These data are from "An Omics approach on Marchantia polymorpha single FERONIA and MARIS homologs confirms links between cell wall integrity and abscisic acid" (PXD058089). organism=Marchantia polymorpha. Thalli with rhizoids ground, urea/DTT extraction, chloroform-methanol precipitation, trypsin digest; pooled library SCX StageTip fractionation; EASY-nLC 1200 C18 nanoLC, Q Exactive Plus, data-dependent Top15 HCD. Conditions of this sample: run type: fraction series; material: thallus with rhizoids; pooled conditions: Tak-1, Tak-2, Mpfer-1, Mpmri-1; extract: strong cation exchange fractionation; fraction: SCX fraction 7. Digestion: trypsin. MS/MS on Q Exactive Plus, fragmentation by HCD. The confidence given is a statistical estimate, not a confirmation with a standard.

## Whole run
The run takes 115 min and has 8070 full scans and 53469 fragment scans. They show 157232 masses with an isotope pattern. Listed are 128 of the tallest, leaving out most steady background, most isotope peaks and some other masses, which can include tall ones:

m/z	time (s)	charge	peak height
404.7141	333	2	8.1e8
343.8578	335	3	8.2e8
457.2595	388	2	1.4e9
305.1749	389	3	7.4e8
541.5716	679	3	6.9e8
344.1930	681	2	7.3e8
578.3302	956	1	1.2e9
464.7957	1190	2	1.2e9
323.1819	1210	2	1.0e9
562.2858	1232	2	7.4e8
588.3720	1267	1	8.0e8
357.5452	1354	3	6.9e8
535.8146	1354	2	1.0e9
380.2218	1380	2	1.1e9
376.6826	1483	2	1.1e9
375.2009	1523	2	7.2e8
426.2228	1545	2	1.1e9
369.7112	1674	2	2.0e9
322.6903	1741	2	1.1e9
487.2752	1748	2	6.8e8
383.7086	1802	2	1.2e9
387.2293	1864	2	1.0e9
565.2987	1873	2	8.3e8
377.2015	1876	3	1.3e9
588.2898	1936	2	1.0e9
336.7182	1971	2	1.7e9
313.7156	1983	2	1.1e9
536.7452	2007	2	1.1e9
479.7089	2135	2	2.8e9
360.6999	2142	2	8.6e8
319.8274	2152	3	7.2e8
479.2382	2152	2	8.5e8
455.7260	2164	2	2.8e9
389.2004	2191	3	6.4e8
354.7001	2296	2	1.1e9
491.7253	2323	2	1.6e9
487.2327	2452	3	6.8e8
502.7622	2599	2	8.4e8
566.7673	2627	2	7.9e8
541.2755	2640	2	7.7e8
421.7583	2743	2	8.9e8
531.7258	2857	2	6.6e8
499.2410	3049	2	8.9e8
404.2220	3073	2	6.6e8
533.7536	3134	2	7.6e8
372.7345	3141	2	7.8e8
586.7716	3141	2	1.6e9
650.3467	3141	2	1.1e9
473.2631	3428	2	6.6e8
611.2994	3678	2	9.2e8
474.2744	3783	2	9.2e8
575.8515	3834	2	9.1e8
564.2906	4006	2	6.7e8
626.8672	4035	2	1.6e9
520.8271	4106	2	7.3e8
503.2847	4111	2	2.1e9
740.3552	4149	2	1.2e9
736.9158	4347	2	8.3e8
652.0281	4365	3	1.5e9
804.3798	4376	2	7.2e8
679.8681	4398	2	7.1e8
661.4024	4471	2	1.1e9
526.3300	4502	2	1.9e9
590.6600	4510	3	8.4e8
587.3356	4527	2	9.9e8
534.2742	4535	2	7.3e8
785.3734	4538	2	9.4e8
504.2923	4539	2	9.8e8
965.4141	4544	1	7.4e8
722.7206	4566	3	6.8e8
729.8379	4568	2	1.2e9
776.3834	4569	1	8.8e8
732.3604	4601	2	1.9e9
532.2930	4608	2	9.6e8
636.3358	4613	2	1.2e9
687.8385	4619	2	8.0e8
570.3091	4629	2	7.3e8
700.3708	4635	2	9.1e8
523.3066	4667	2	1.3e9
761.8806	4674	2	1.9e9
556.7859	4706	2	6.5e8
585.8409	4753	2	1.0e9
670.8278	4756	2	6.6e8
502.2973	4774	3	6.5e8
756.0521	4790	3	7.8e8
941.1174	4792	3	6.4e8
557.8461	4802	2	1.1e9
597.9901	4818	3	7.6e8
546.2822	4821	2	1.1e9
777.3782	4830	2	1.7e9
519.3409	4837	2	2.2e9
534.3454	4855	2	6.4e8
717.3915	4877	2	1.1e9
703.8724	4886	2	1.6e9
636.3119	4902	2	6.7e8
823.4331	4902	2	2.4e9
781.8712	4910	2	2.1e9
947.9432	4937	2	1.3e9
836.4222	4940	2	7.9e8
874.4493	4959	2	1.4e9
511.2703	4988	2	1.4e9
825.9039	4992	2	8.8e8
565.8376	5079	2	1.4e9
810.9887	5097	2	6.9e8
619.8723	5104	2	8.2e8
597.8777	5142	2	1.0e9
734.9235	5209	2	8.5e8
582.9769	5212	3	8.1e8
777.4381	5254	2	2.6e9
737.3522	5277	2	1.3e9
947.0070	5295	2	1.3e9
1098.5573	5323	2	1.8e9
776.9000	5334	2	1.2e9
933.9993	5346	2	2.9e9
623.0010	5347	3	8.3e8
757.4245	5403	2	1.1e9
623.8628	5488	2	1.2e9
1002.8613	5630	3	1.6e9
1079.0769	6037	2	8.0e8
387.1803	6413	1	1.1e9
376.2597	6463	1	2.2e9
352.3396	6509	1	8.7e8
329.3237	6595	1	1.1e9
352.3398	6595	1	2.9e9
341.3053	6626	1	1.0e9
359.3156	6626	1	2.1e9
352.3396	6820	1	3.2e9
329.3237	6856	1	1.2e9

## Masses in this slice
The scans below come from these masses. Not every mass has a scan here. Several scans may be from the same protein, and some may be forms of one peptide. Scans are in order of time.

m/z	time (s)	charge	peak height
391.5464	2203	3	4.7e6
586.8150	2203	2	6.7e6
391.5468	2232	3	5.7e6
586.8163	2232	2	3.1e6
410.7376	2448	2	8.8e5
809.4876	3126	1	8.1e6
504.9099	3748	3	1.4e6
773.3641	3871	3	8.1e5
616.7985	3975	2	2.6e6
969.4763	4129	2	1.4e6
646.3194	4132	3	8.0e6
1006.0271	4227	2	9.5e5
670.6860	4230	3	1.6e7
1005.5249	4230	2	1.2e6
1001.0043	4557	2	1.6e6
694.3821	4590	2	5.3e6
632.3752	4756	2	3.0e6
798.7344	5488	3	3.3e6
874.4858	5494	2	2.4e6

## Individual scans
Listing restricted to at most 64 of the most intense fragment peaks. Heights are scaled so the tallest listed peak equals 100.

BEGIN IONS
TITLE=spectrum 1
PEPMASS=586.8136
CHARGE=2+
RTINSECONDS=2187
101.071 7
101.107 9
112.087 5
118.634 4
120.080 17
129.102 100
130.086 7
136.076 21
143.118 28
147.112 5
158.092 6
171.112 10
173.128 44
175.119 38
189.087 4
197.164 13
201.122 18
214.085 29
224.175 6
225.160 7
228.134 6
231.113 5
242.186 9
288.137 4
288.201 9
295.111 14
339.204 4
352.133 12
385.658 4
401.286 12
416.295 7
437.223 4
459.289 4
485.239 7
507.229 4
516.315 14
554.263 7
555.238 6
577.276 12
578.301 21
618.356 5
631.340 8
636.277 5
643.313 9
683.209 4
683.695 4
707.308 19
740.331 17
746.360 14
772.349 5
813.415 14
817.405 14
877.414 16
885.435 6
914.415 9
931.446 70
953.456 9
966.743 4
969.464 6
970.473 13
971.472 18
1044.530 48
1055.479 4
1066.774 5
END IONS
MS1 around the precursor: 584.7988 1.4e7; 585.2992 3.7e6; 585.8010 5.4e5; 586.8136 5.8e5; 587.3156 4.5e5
Putative peptide: KLNADDDIIR, 90%
Protein: Ribosomal protein S6 (AXG93_1544s1200, A0A176VQB1)
What each peak is: 101.107 [a1]; 112.087 [imm(R-NH3)]; 158.092 [y1-NH3]; 175.119 [y1]; 224.175 [b2-H2O]; 225.160 [b2-NH3]; 242.186 [b2]; 288.201 [y2]; 339.204 [b3-NH3]; 401.286 [y3]; 516.315 [y4]; 578.301 [p-NH3^2]; 631.340 [y5]; 746.360 [y6]; 772.349 [b7]; 817.405 [y7]; 885.435 [b8]; 914.415 [y8-NH3]; 931.446 [y8]; 1044.530 [y9]

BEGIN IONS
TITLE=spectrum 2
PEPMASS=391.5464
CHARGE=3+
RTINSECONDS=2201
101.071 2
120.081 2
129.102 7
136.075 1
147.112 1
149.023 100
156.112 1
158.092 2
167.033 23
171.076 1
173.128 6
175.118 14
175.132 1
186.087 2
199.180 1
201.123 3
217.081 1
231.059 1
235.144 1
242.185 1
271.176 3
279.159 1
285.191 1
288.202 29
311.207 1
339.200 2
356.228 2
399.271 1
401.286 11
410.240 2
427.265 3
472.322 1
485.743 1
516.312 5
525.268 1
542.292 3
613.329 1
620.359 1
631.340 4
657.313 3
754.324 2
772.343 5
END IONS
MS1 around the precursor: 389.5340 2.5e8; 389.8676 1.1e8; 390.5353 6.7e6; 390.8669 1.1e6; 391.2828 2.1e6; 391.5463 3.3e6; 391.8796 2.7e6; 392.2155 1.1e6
Same neutral mass as scan 1, in a different charge state and at about the same time. Recurring here: scan 1's b2, b7, y1, y2, y3, y4 and y5.
Putative peptide: KLNADDDIIR, 99%
Protein: Ribosomal protein S6 (AXG93_1544s1200, A0A176VQB1)
What each peak is: 158.092 [y1-NH3]; 175.118 [y1]; 242.185 [b2]; 271.176 [y2-NH3]; 288.202 [y2]; 339.200 [b3-NH3]; 356.228 [b3]; 399.271 [a4]; 401.286 [y3]; 410.240 [b4-NH3]; 427.265 [b4]; 516.312 [y4]; 525.268 [b5-NH3]; 542.292 [b5]; 613.329 [y5-H2O]; 631.340 [y5]; 657.313 [b6]; 772.343 [b7]

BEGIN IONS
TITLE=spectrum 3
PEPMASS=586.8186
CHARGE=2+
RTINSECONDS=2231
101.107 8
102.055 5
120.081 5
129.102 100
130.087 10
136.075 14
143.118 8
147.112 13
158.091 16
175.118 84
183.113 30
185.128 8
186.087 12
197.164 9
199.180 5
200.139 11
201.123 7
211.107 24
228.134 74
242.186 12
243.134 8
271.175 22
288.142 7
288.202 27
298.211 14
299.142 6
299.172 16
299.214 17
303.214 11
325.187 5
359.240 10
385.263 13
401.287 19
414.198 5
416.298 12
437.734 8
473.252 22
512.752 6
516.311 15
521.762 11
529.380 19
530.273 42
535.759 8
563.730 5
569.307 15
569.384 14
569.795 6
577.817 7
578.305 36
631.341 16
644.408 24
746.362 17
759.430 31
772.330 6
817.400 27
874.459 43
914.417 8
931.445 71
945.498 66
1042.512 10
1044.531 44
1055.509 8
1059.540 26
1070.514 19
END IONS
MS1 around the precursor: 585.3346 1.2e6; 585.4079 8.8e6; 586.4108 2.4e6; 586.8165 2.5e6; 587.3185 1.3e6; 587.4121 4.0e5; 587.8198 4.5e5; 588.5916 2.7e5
The same neutral mass as scan 2, at another charge. Shared peaks include that scan's b2, y1, y2, y3, y4 and y5.
Putative peptide: KLNADDDIIR, 99%
Protein: Ribosomal protein S6 (AXG93_1544s1200, A0A176VQB1)
What each peak is: 101.107 [a1]; 158.091 [y1-NH3]; 175.118 [y1]; 242.186 [b2]; 271.175 [y2-NH3]; 288.202 [y2]; 299.172 [int LNA]; 401.287 [y3]; 414.198 [int LNAD]; 516.311 [y4]; 577.817 [p-H2O^2]; 578.305 [p-NH3^2]; 631.341 [y5]; 746.362 [y6]; 817.400 [y7]; 914.417 [y8-NH3]; 931.445 [y8]; 1044.531 [y9]

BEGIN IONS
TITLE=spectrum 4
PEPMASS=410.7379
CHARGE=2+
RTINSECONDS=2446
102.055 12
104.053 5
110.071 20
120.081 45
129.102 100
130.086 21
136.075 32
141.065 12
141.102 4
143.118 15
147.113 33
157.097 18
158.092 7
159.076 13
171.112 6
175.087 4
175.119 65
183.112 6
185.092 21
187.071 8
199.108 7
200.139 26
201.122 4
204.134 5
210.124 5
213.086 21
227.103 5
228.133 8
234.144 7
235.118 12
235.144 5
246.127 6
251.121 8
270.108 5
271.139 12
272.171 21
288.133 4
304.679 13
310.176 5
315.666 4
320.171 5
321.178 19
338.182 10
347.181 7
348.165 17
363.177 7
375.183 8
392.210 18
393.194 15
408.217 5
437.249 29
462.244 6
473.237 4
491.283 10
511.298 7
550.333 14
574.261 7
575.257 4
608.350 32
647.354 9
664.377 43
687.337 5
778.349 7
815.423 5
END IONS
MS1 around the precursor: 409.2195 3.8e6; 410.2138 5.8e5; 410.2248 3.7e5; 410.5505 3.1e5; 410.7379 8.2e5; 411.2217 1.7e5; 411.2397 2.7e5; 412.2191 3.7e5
Putative peptide: GVNIVYR, 98%
Protein: Glycosyltransferase 2-like domain-containing protein (AXG93_4697s1320, A0A176VR72)
What each peak is: 129.102 [a2]; 136.075 [imm(Y)]; 157.097 [b2]; 158.092 [y1-NH3]; 175.119 [y1]; 271.139 [b3]; 320.171 [y2-H2O]; 338.182 [y2]; 437.249 [y3]; 550.333 [y4]; 647.354 [y5-NH3]; 664.377 [y5]

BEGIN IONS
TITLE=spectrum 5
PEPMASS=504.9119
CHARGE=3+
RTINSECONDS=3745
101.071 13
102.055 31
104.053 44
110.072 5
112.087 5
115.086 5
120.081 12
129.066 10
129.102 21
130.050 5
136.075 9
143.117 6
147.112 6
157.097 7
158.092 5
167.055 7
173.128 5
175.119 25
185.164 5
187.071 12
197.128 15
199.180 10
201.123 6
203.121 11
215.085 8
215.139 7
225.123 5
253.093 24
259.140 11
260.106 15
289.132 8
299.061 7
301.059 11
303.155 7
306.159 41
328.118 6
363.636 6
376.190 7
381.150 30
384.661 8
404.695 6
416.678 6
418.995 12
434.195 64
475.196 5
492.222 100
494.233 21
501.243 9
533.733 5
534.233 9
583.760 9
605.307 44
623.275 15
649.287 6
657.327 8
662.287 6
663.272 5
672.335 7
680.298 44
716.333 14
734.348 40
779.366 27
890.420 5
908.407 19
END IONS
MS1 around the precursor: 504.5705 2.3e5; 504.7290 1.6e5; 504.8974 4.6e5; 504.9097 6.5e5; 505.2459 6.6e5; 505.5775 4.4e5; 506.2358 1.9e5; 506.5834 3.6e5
Putative peptide: DHQLEGVEIGEMR, 90%
Protein: DNA/RNA-binding domain-containing protein (AXG93_1335s1060, A0A176W884)
What each peak is: 101.071 [imm(Q)]; 102.055 [imm(E)]; 104.053 [imm(M)]; 110.072 [imm(H)]; 112.087 [imm(R-NH3)]; 129.102 [int GV-CO]; 157.097 [int GV]; 158.092 [y1-NH3]; 175.119 [y1]; 187.071 [int EG]; 253.093 [b2]; 289.132 [y2-NH3]; 303.155 [y5^2]; 306.159 [y2]; 381.150 [b3]; 475.196 [y4-NH3]; 492.222 [y4]; 494.233 [b4]; 501.243 [y9-H2O^2]; 605.307 [y5]; 623.275 [b5]; 662.287 [b6-H2O]; 663.272 [b6-NH3]; 680.298 [b6]; 716.333 [y6-H2O]; 734.348 [y6]; 779.366 [b7]; 908.407 [b8]

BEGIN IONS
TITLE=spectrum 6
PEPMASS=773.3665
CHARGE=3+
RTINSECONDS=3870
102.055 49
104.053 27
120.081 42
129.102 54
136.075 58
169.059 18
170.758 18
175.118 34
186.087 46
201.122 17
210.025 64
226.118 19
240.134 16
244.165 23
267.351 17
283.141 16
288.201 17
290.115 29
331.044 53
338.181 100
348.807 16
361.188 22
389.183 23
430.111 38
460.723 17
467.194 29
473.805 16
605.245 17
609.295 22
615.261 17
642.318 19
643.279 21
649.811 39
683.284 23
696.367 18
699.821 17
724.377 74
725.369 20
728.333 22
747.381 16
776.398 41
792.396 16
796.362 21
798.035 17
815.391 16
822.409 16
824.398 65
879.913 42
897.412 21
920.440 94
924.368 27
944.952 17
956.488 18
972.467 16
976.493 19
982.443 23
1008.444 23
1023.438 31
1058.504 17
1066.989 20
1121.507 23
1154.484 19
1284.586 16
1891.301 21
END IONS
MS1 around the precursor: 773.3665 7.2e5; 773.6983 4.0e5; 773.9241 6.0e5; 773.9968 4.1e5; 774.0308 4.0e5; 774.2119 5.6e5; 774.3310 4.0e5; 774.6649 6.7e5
Putative peptide: GQEDLQPDHHQIPVDVGDYR, 90%
Protein: Uncharacterized protein (AXG93_1275s1040, A0A176VNZ4)
What each peak is: 102.055 [imm(E)]; 136.075 [imm(Y)]; 169.059 [b2-NH3]; 175.118 [y1]; 186.087 [b2]; 338.181 [y2]; 460.723 [y8^2]; 609.295 [y5]; 615.261 [int PDHHQ]; 643.279 [b11^2]; 649.811 [y11^2]; 699.821 [b12^2]; 815.391 [y14-H2O^2]; 824.398 [y14^2]; 879.913 [y15-NH3^2]; 920.440 [y8]; 944.952 [y16^2]; 982.443 [b18-NH3^2]; 1058.504 [y18-NH3^2]; 1066.989 [y18^2]

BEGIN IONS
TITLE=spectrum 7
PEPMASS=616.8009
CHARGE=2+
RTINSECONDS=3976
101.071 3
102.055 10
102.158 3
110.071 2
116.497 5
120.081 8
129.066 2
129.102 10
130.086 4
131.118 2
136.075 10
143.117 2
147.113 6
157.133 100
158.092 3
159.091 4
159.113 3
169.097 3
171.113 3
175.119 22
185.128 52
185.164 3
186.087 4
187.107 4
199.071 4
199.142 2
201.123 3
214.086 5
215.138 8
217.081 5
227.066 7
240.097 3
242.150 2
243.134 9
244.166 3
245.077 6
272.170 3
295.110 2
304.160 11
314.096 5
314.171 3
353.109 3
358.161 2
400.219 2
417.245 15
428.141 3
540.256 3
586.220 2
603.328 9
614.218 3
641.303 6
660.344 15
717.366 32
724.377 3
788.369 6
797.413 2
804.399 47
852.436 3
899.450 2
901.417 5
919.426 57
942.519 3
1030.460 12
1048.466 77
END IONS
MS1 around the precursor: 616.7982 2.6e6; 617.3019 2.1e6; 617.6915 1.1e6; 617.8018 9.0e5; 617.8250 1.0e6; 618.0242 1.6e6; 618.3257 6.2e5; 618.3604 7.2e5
Putative peptide: ALEDSGGWLER, 99%
Protein: Glycosyltransferase 2-like domain-containing protein (AXG93_4697s1320, A0A176VR72)
What each peak is: 102.055 [imm(E)]; 157.133 [a2]; 158.092 [y1-NH3]; 159.091 [imm(W)]; 175.119 [y1]; 185.128 [b2]; 215.138 [int LE-CO]; 217.081 [int ED-CO]; 227.066 [int ED-H2O]; 243.134 [int LE]; 245.077 [int ED]; 304.160 [y2]; 314.171 [b3]; 358.161 [int LED]; 400.219 [y3-NH3]; 417.245 [y3]; 603.328 [y4]; 660.344 [y5]; 717.366 [y6]; 804.399 [y7]; 901.417 [y8-H2O]; 919.426 [y8]; 1030.460 [y9-H2O]; 1048.466 [y9]

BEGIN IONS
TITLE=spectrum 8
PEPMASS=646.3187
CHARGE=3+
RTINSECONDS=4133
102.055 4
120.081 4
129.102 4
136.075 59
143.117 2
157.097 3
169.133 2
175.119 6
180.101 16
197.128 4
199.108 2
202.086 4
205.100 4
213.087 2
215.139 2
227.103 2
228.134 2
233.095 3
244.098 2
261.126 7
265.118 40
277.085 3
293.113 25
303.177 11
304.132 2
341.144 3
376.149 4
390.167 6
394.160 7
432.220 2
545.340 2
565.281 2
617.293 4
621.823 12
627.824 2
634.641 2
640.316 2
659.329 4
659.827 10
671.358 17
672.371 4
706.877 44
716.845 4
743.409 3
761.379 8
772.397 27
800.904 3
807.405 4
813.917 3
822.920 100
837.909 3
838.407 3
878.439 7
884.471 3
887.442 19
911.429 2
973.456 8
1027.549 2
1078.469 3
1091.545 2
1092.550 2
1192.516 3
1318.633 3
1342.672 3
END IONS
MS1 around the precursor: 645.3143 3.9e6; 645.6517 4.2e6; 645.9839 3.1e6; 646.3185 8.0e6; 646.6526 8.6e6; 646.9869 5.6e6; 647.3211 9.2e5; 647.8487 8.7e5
Putative peptide: YETMAVLRPDISEEQR, 99%
Protein: Ribosomal protein S6 (AXG93_1544s1200, A0A176VQB1)
What each peak is: 102.055 [imm(E)]; 136.075 [imm(Y)]; 175.119 [y1]; 205.100 [int TM-CO]; 213.087 [int PD]; 233.095 [int TM]; 265.118 [a2]; 293.113 [b2]; 303.177 [y2]; 304.132 [int TMA]; 376.149 [b3-H2O]; 394.160 [b3]; 432.220 [y3]; 565.281 [y9^2]; 621.823 [y10^2]; 640.316 [p-H2O^3]; 671.358 [y11^2]; 706.877 [y12^2]; 761.379 [y6]; 772.397 [y13^2]; 813.917 [y14-H2O^2]; 822.920 [y14^2]; 878.439 [y15-H2O^2]; 887.442 [y15^2]; 973.456 [y8]

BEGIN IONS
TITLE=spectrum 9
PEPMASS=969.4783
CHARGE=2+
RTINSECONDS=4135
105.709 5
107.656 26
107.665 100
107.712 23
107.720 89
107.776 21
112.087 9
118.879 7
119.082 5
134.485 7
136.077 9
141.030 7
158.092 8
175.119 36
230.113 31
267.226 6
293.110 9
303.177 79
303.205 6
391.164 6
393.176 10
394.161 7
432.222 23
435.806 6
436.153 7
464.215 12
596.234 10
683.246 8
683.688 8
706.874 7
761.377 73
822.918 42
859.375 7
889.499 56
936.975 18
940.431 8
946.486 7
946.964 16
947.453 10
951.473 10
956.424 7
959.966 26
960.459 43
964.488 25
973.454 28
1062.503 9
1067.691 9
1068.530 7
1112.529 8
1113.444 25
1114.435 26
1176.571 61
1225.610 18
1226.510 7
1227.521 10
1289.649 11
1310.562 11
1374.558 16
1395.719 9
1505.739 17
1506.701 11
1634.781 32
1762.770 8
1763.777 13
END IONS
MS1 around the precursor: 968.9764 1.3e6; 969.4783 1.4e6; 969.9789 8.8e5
Putative peptide: YETMAVLRPDISEEQR selected as M+1, 99%
Protein: Ribosomal protein S6 (AXG93_1544s1200, A0A176VQB1)
What each peak is: 112.087 [imm(R-NH3)]; 136.077 [imm(Y)]; 158.092 [y1-NH3]; 175.119 [y1]; 293.110 [b2]; 303.177 [y2]; 394.161 [b3]; 432.222 [y3]; 596.234 [b5]; 706.874 [y12^2]; 761.377 [y6]; 822.918 [y14^2]; 859.375 [y7-NH3]; 946.486 [b8-H2O]; 947.453 [b8-NH3]; 956.424 [y8-NH3]; 959.966 [p-H2O^2]; 960.459 [p-NH3^2]; 964.488 [b8]; 973.454 [y8]; 1112.529 [y9-NH3]; 1176.571 [b10]; 1225.610 [y10-NH3]; 1289.649 [b11]; 1395.719 [y12-NH3]; 1505.739 [b13]; 1634.781 [b14]

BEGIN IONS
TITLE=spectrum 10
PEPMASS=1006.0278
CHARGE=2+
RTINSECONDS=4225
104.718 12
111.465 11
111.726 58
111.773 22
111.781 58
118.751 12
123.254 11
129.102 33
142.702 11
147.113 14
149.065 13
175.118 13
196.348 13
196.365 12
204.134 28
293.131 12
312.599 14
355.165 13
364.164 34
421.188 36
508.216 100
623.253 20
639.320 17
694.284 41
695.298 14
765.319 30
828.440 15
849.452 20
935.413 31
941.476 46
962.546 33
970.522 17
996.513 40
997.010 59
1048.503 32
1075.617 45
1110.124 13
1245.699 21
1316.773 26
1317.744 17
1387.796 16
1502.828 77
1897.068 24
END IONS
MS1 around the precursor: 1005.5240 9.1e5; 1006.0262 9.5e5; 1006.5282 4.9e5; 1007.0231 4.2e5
Putative peptide: AGPEQRPIIIGLAADSGC[+57.0215]GK selected as M+1, 99%
Protein: Phosphoribulokinase (AXG93_4225s1160, A0A176WTE0)
What each peak is: 129.102 [y1-H2O]; 147.113 [y1]; 204.134 [y2]; 355.165 [b4]; 364.164 [y3]; 421.188 [y4]; 508.216 [y5]; 623.253 [y6]; 639.320 [b6]; 694.284 [y7]; 765.319 [y8]; 828.440 [y16^2]; 849.452 [b8]; 935.413 [y10]; 962.546 [b9]; 996.513 [p-H2O^2]; 997.010 [p-NH3^2]; 1048.503 [y11]; 1075.617 [b10]; 1316.773 [b13]; 1387.796 [b14]; 1502.828 [b15]

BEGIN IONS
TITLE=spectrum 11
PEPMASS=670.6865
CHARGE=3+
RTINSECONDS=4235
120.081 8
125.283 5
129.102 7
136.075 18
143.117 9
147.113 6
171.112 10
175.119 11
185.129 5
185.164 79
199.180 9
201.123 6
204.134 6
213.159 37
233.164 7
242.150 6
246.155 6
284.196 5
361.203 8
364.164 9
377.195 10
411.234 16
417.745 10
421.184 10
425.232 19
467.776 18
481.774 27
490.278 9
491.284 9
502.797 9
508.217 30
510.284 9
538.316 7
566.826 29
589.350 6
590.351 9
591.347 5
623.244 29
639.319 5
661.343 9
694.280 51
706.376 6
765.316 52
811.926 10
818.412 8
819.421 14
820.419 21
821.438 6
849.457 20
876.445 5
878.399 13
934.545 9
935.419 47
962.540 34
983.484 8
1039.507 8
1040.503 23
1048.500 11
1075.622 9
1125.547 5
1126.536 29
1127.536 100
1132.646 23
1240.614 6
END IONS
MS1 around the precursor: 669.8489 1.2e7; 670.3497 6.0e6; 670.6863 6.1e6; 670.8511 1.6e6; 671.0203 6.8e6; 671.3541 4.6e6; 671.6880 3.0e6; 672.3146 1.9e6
Putative peptide: AGPEQRPIIIGLAADSGC[+57.0215]GK, 99%
Protein: Phosphoribulokinase (AXG93_4225s1160, A0A176WTE0)
What each peak is: 129.102 [y1-H2O]; 143.117 [int IG-CO]; 147.113 [y1]; 171.112 [int IG]; 185.129 [int LA]; 204.134 [y2]; 242.150 [int GLA]; 284.196 [int IIG]; 364.164 [y3]; 421.184 [y4]; 425.232 [b8^2]; 481.774 [b9^2]; 508.217 [y5]; 538.316 [b10^2]; 566.826 [b11^2]; 623.244 [y6]; 639.319 [b6]; 694.280 [y7]; 765.316 [y8]; 849.457 [b8]; 878.399 [y9]; 934.545 [a9]; 935.419 [y10]; 962.540 [b9]; 1048.500 [y11]; 1075.622 [b10]; 1132.646 [b11]
Probable co-eluting peptide: VLSGYNDVIMAR, 2+, precursor 669.35. Ions: 175.119 [y1]; 213.159 [b2]; 246.155 [y2]; 377.195 [y3]; 490.278 [y4]; 589.350 [y5]; 818.412 [y7]

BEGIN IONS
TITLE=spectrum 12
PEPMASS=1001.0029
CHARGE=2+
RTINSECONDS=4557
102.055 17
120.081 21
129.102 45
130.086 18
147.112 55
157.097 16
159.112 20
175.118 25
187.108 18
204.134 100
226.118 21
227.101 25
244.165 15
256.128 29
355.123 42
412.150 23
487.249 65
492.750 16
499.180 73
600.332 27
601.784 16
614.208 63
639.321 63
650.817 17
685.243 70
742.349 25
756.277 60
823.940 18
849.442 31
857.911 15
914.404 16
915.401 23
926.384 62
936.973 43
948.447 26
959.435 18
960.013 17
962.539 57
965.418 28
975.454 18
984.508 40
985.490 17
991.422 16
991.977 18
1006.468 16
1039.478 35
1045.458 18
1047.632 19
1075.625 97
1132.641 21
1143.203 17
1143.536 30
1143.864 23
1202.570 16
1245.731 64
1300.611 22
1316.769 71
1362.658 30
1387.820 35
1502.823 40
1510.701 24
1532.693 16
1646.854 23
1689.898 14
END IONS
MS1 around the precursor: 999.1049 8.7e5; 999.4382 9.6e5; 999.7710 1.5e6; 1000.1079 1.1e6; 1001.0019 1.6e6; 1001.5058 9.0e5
Compared with scan 11, the neutral mass is about 9.05 Da lighter. Shared peaks include scan 11's b6, b8, b9, b10, b11, y1 and y2. Moved by the same mass: scan 11's y3 to 355.123, y5 to 499.180, y6 to 614.208, y7 to 685.243, y8 to 756.277.
Putative peptide: AGPEQRPIIIGLAADSGC[+47.9847]GK, 90%
Protein: Phosphoribulokinase (AXG93_4225s1160, A0A176WTE0)
What each peak is: 102.055 [imm(E)]; 129.102 [y1-H2O]; 130.086 [y1-NH3]; 147.112 [y1]; 187.108 [y2-NH3]; 204.134 [y2]; 226.118 [b3]; 227.101 [int PE]; 355.123 [y3]; 412.150 [y4]; 499.180 [y5]; 614.208 [y6]; 639.321 [b6]; 685.243 [y7]; 756.277 [y8]; 823.940 [b17^2]; 849.442 [b8]; 926.384 [y10]; 936.973 [y18^2]; 962.539 [b9]; 1039.478 [y11]; 1047.632 [a10]; 1075.625 [b10]; 1132.641 [b11]; 1245.731 [b12]; 1316.769 [b13]; 1387.820 [b14]; 1502.823 [b15]; 1646.854 [b17]

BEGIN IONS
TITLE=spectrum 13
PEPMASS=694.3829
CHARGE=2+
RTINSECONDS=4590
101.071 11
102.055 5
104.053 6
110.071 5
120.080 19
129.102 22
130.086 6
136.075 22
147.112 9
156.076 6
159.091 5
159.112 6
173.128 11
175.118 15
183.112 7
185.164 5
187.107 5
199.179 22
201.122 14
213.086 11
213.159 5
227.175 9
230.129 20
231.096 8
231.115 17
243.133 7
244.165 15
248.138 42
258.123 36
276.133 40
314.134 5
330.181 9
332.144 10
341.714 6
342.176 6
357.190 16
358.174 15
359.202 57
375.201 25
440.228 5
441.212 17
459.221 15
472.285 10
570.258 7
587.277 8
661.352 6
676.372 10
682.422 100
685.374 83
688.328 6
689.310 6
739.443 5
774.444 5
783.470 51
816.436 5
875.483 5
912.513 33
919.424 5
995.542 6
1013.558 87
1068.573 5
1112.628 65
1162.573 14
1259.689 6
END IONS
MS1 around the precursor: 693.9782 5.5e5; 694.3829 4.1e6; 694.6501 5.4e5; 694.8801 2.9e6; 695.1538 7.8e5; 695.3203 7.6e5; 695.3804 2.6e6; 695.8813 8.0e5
Putative peptide: QFVTETPLLPSR, 99%
Protein: DNA/RNA-binding domain-containing protein (AXG93_1335s1060, A0A176W884)
What each peak is: 101.071 [a1]; 102.055 [imm(E)]; 120.080 [imm(F)]; 173.128 [int VT-CO]; 175.118 [y1]; 183.112 [int VT-H2O]; 199.179 [int LL-CO]; 201.122 [int VT]; 213.086 [int TE-H2O]; 227.175 [int LL]; 231.096 [int TE]; 248.138 [a2]; 258.123 [b2-H2O]; 276.133 [b2]; 314.134 [int TET-H2O]; 332.144 [int TET]; 341.714 [y6^2]; 342.176 [y3-NH3]; 357.190 [b3-H2O]; 358.174 [b3-NH3]; 359.202 [y3]; 375.201 [b3]; 459.221 [b4-NH3]; 472.285 [y4]; 587.277 [b5-H2O]; 682.422 [y6]; 685.374 [p-H2O^2]; 688.328 [b6-H2O]; 689.310 [b6-NH3]; 783.470 [y7]; 912.513 [y8]; 995.542 [y9-H2O]; 1013.558 [y9]; 1112.628 [y10]; 1259.689 [y11]

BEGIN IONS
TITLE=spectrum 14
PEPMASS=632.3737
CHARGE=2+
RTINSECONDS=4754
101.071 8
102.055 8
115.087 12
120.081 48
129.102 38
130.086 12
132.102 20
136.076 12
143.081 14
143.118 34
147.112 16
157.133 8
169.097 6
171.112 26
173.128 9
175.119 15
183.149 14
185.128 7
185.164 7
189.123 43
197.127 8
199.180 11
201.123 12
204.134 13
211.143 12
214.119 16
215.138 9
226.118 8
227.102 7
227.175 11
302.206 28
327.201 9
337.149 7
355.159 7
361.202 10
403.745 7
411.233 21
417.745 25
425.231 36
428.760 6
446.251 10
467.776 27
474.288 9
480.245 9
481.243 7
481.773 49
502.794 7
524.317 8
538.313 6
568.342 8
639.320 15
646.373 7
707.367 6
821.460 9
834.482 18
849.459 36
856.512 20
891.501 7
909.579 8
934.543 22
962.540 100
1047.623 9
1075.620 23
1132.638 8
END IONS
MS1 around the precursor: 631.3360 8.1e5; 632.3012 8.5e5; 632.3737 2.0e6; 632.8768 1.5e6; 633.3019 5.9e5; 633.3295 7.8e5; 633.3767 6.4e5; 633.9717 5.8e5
Compared with scan 11, the neutral mass is about 746.30 Da lighter. The peaks in common include scan 11's b6, b8, b8^2, b9, b9^2, b10, b10^2 and b11.
Putative peptide: AGPEQRPIIIGL, 99%
Protein: Phosphoribulokinase (AXG93_4225s1160, A0A176WTE0)
What each peak is: 101.071 [a2]; 102.055 [imm(E)]; 132.102 [y1]; 171.112 [y2-H2O]; 189.123 [y2]; 226.118 [b3]; 302.206 [y3]; 337.149 [b4-H2O]; 355.159 [b4]; 425.231 [b8^2]; 481.773 [b9^2]; 538.313 [b10^2]; 568.342 [y10^2]; 639.320 [b6]; 821.460 [a8]; 849.459 [b8]; 909.579 [y8]; 934.543 [a9]; 962.540 [b9]; 1047.623 [a10]; 1075.620 [b10]; 1132.638 [b11]

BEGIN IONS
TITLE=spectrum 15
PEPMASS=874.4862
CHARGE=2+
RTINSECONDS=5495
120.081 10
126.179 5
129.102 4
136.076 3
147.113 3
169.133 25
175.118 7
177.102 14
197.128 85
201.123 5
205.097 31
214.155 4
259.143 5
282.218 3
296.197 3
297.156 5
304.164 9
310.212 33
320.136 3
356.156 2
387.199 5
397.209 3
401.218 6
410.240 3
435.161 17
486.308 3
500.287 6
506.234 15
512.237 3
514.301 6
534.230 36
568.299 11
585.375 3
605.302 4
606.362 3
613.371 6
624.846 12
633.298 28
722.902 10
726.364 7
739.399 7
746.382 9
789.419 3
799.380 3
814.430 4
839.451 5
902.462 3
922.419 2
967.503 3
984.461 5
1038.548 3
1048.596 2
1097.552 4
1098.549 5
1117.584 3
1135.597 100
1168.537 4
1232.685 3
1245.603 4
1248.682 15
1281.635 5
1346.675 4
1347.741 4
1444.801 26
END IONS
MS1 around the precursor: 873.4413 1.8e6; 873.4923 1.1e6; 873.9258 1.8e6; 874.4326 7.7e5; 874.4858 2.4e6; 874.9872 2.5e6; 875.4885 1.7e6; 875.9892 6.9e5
Putative peptide: GFVPVIPAQLTLDYSK, 99%
Protein: DNA/RNA-binding domain-containing protein (AXG93_1335s1060, A0A176W884)
What each peak is: 120.081 [imm(F)]; 129.102 [y1-H2O]; 136.076 [imm(Y)]; 147.113 [y1]; 169.133 [int VP-CO]; 177.102 [a2]; 197.128 [int VP]; 205.097 [b2]; 296.197 [int VPV]; 297.156 [int PAQ]; 304.164 [b3]; 310.212 [int PVI]; 397.209 [y3]; 401.218 [b4]; 410.240 [int IPAQ]; 500.287 [b5]; 512.237 [y4]; 568.299 [y10^2]; 585.375 [a6]; 606.362 [int PVIPAQ]; 613.371 [b6]; 624.846 [y11^2]; 722.902 [y13^2]; 726.364 [y6]; 839.451 [y7]; 967.503 [y8]; 1038.548 [y9]; 1117.584 [y10-H2O]; 1135.597 [y10]; 1248.682 [y11]; 1347.741 [y12]; 1444.801 [y13]

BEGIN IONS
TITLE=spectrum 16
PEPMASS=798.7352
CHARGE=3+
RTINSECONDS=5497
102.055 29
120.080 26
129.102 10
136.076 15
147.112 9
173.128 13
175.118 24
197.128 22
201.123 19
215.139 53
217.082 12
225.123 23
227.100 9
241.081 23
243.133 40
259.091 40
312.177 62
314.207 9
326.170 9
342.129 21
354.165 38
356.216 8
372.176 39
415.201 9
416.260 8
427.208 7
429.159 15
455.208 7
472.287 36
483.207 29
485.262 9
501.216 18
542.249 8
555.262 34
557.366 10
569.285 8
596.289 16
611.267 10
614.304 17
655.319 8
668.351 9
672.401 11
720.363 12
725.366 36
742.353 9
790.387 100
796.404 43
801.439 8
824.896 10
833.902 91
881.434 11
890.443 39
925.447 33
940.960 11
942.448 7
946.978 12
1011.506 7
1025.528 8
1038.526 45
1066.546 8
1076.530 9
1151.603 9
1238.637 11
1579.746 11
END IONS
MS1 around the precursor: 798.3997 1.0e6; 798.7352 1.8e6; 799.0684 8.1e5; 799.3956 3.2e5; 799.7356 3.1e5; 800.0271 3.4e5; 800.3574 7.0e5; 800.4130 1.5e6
Putative peptide: ELEELLSPEDSILEAGLGADHR selected as M+1, 99%
Protein: DNA/RNA-binding domain-containing protein (AXG93_1335s1060, A0A176W884)
What each peak is: 102.055 [a1]; 173.128 [int LS-CO]; 175.118 [y1]; 201.123 [int LS]; 215.139 [a2]; 225.123 [b2-H2O]; 227.100 [int PE]; 241.081 [int EE-H2O]; 243.133 [b2]; 259.091 [int EE]; 312.177 [y2]; 314.207 [int LLS]; 342.129 [int PED]; 354.165 [b3-H2O]; 356.216 [int ELL]; 372.176 [b3]; 427.208 [y3]; 429.159 [int SPED]; 483.207 [b4-H2O]; 485.262 [int LEEL]; 501.216 [b4]; 555.262 [y5]; 596.289 [b5-H2O]; 614.304 [b5]; 668.351 [y6]; 725.366 [y7]; 790.387 [y15^2]; 796.404 [y8]; 824.896 [y16-H2O^2]; 833.902 [y16^2]; 881.434 [y17-H2O^2]; 890.443 [y17^2]; 925.447 [y9]; 946.978 [y18^2]; 1011.506 [y19^2]; 1038.526 [y10]; 1151.603 [y11]; 1238.637 [y12]

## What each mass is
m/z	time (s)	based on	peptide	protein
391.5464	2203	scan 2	KLNADDDIIR	Ribosomal protein S6 (A0A176VQB1)
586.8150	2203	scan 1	KLNADDDIIR	Ribosomal protein S6 (A0A176VQB1)
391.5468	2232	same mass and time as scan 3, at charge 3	KLNADDDIIR	Ribosomal protein S6 (A0A176VQB1)
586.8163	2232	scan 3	KLNADDDIIR	Ribosomal protein S6 (A0A176VQB1)
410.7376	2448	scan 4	GVNIVYR	Glycosyltransferase 2-like domain-containing protein (A0A176VR72)
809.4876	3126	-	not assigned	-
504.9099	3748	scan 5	DHQLEGVEIGEMR	DNA/RNA-binding domain-containing protein (A0A176W884)
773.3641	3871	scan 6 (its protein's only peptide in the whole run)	GQEDLQPDHHQIPVDVGDYR	Uncharacterized protein (A0A176VNZ4) (rests on one peptide)
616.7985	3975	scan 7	ALEDSGGWLER	Glycosyltransferase 2-like domain-containing protein (A0A176VR72)
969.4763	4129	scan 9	YETMAVLRPDISEEQR selected as M+1	Ribosomal protein S6 (A0A176VQB1)
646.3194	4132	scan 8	YETMAVLRPDISEEQR	Ribosomal protein S6 (A0A176VQB1)
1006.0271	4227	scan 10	AGPEQRPIIIGLAADSGC[+57.0215]GK selected as M+1	Phosphoribulokinase (A0A176WTE0)
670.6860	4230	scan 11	AGPEQRPIIIGLAADSGC[+57.0215]GK	Phosphoribulokinase (A0A176WTE0)
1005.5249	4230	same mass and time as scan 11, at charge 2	AGPEQRPIIIGLAADSGC[+57.0215]GK	Phosphoribulokinase (A0A176WTE0)
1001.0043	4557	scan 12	AGPEQRPIIIGLAADSGC[+47.9847]GK	Phosphoribulokinase (A0A176WTE0)
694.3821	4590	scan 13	QFVTETPLLPSR	DNA/RNA-binding domain-containing protein (A0A176W884)
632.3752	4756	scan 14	AGPEQRPIIIGL	Phosphoribulokinase (A0A176WTE0)
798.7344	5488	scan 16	ELEELLSPEDSILEAGLGADHR selected as M+1	DNA/RNA-binding domain-containing protein (A0A176W884)
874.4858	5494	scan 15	GFVPVIPAQLTLDYSK	DNA/RNA-binding domain-containing protein (A0A176W884)

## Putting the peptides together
- Scans 1, 2, 3, 8 and 9: 2 peptides of Ribosomal protein S6 (AXG93_1544s1200, A0A176VQB1). These scans cover residues 102-117 and 185-194 of its 202 residues.
- Scans 4 and 7: 2 peptides of Glycosyltransferase 2-like domain-containing protein (AXG93_4697s1320, A0A176VR72). These scans cover residues 286-292 and 403-413 of its 692 residues.
- Scans 5, 13, 15 and 16: 4 peptides of DNA/RNA-binding domain-containing protein (AXG93_1335s1060, A0A176W884). These scans cover residues 325-337, 370-391, 554-569 and 779-790 of its 1259 residues.
- Scans 10, 11, 12 and 14: 2 peptides of Phosphoribulokinase (AXG93_4225s1160, A0A176WTE0). These scans cover residues 86-105 of its 437 residues.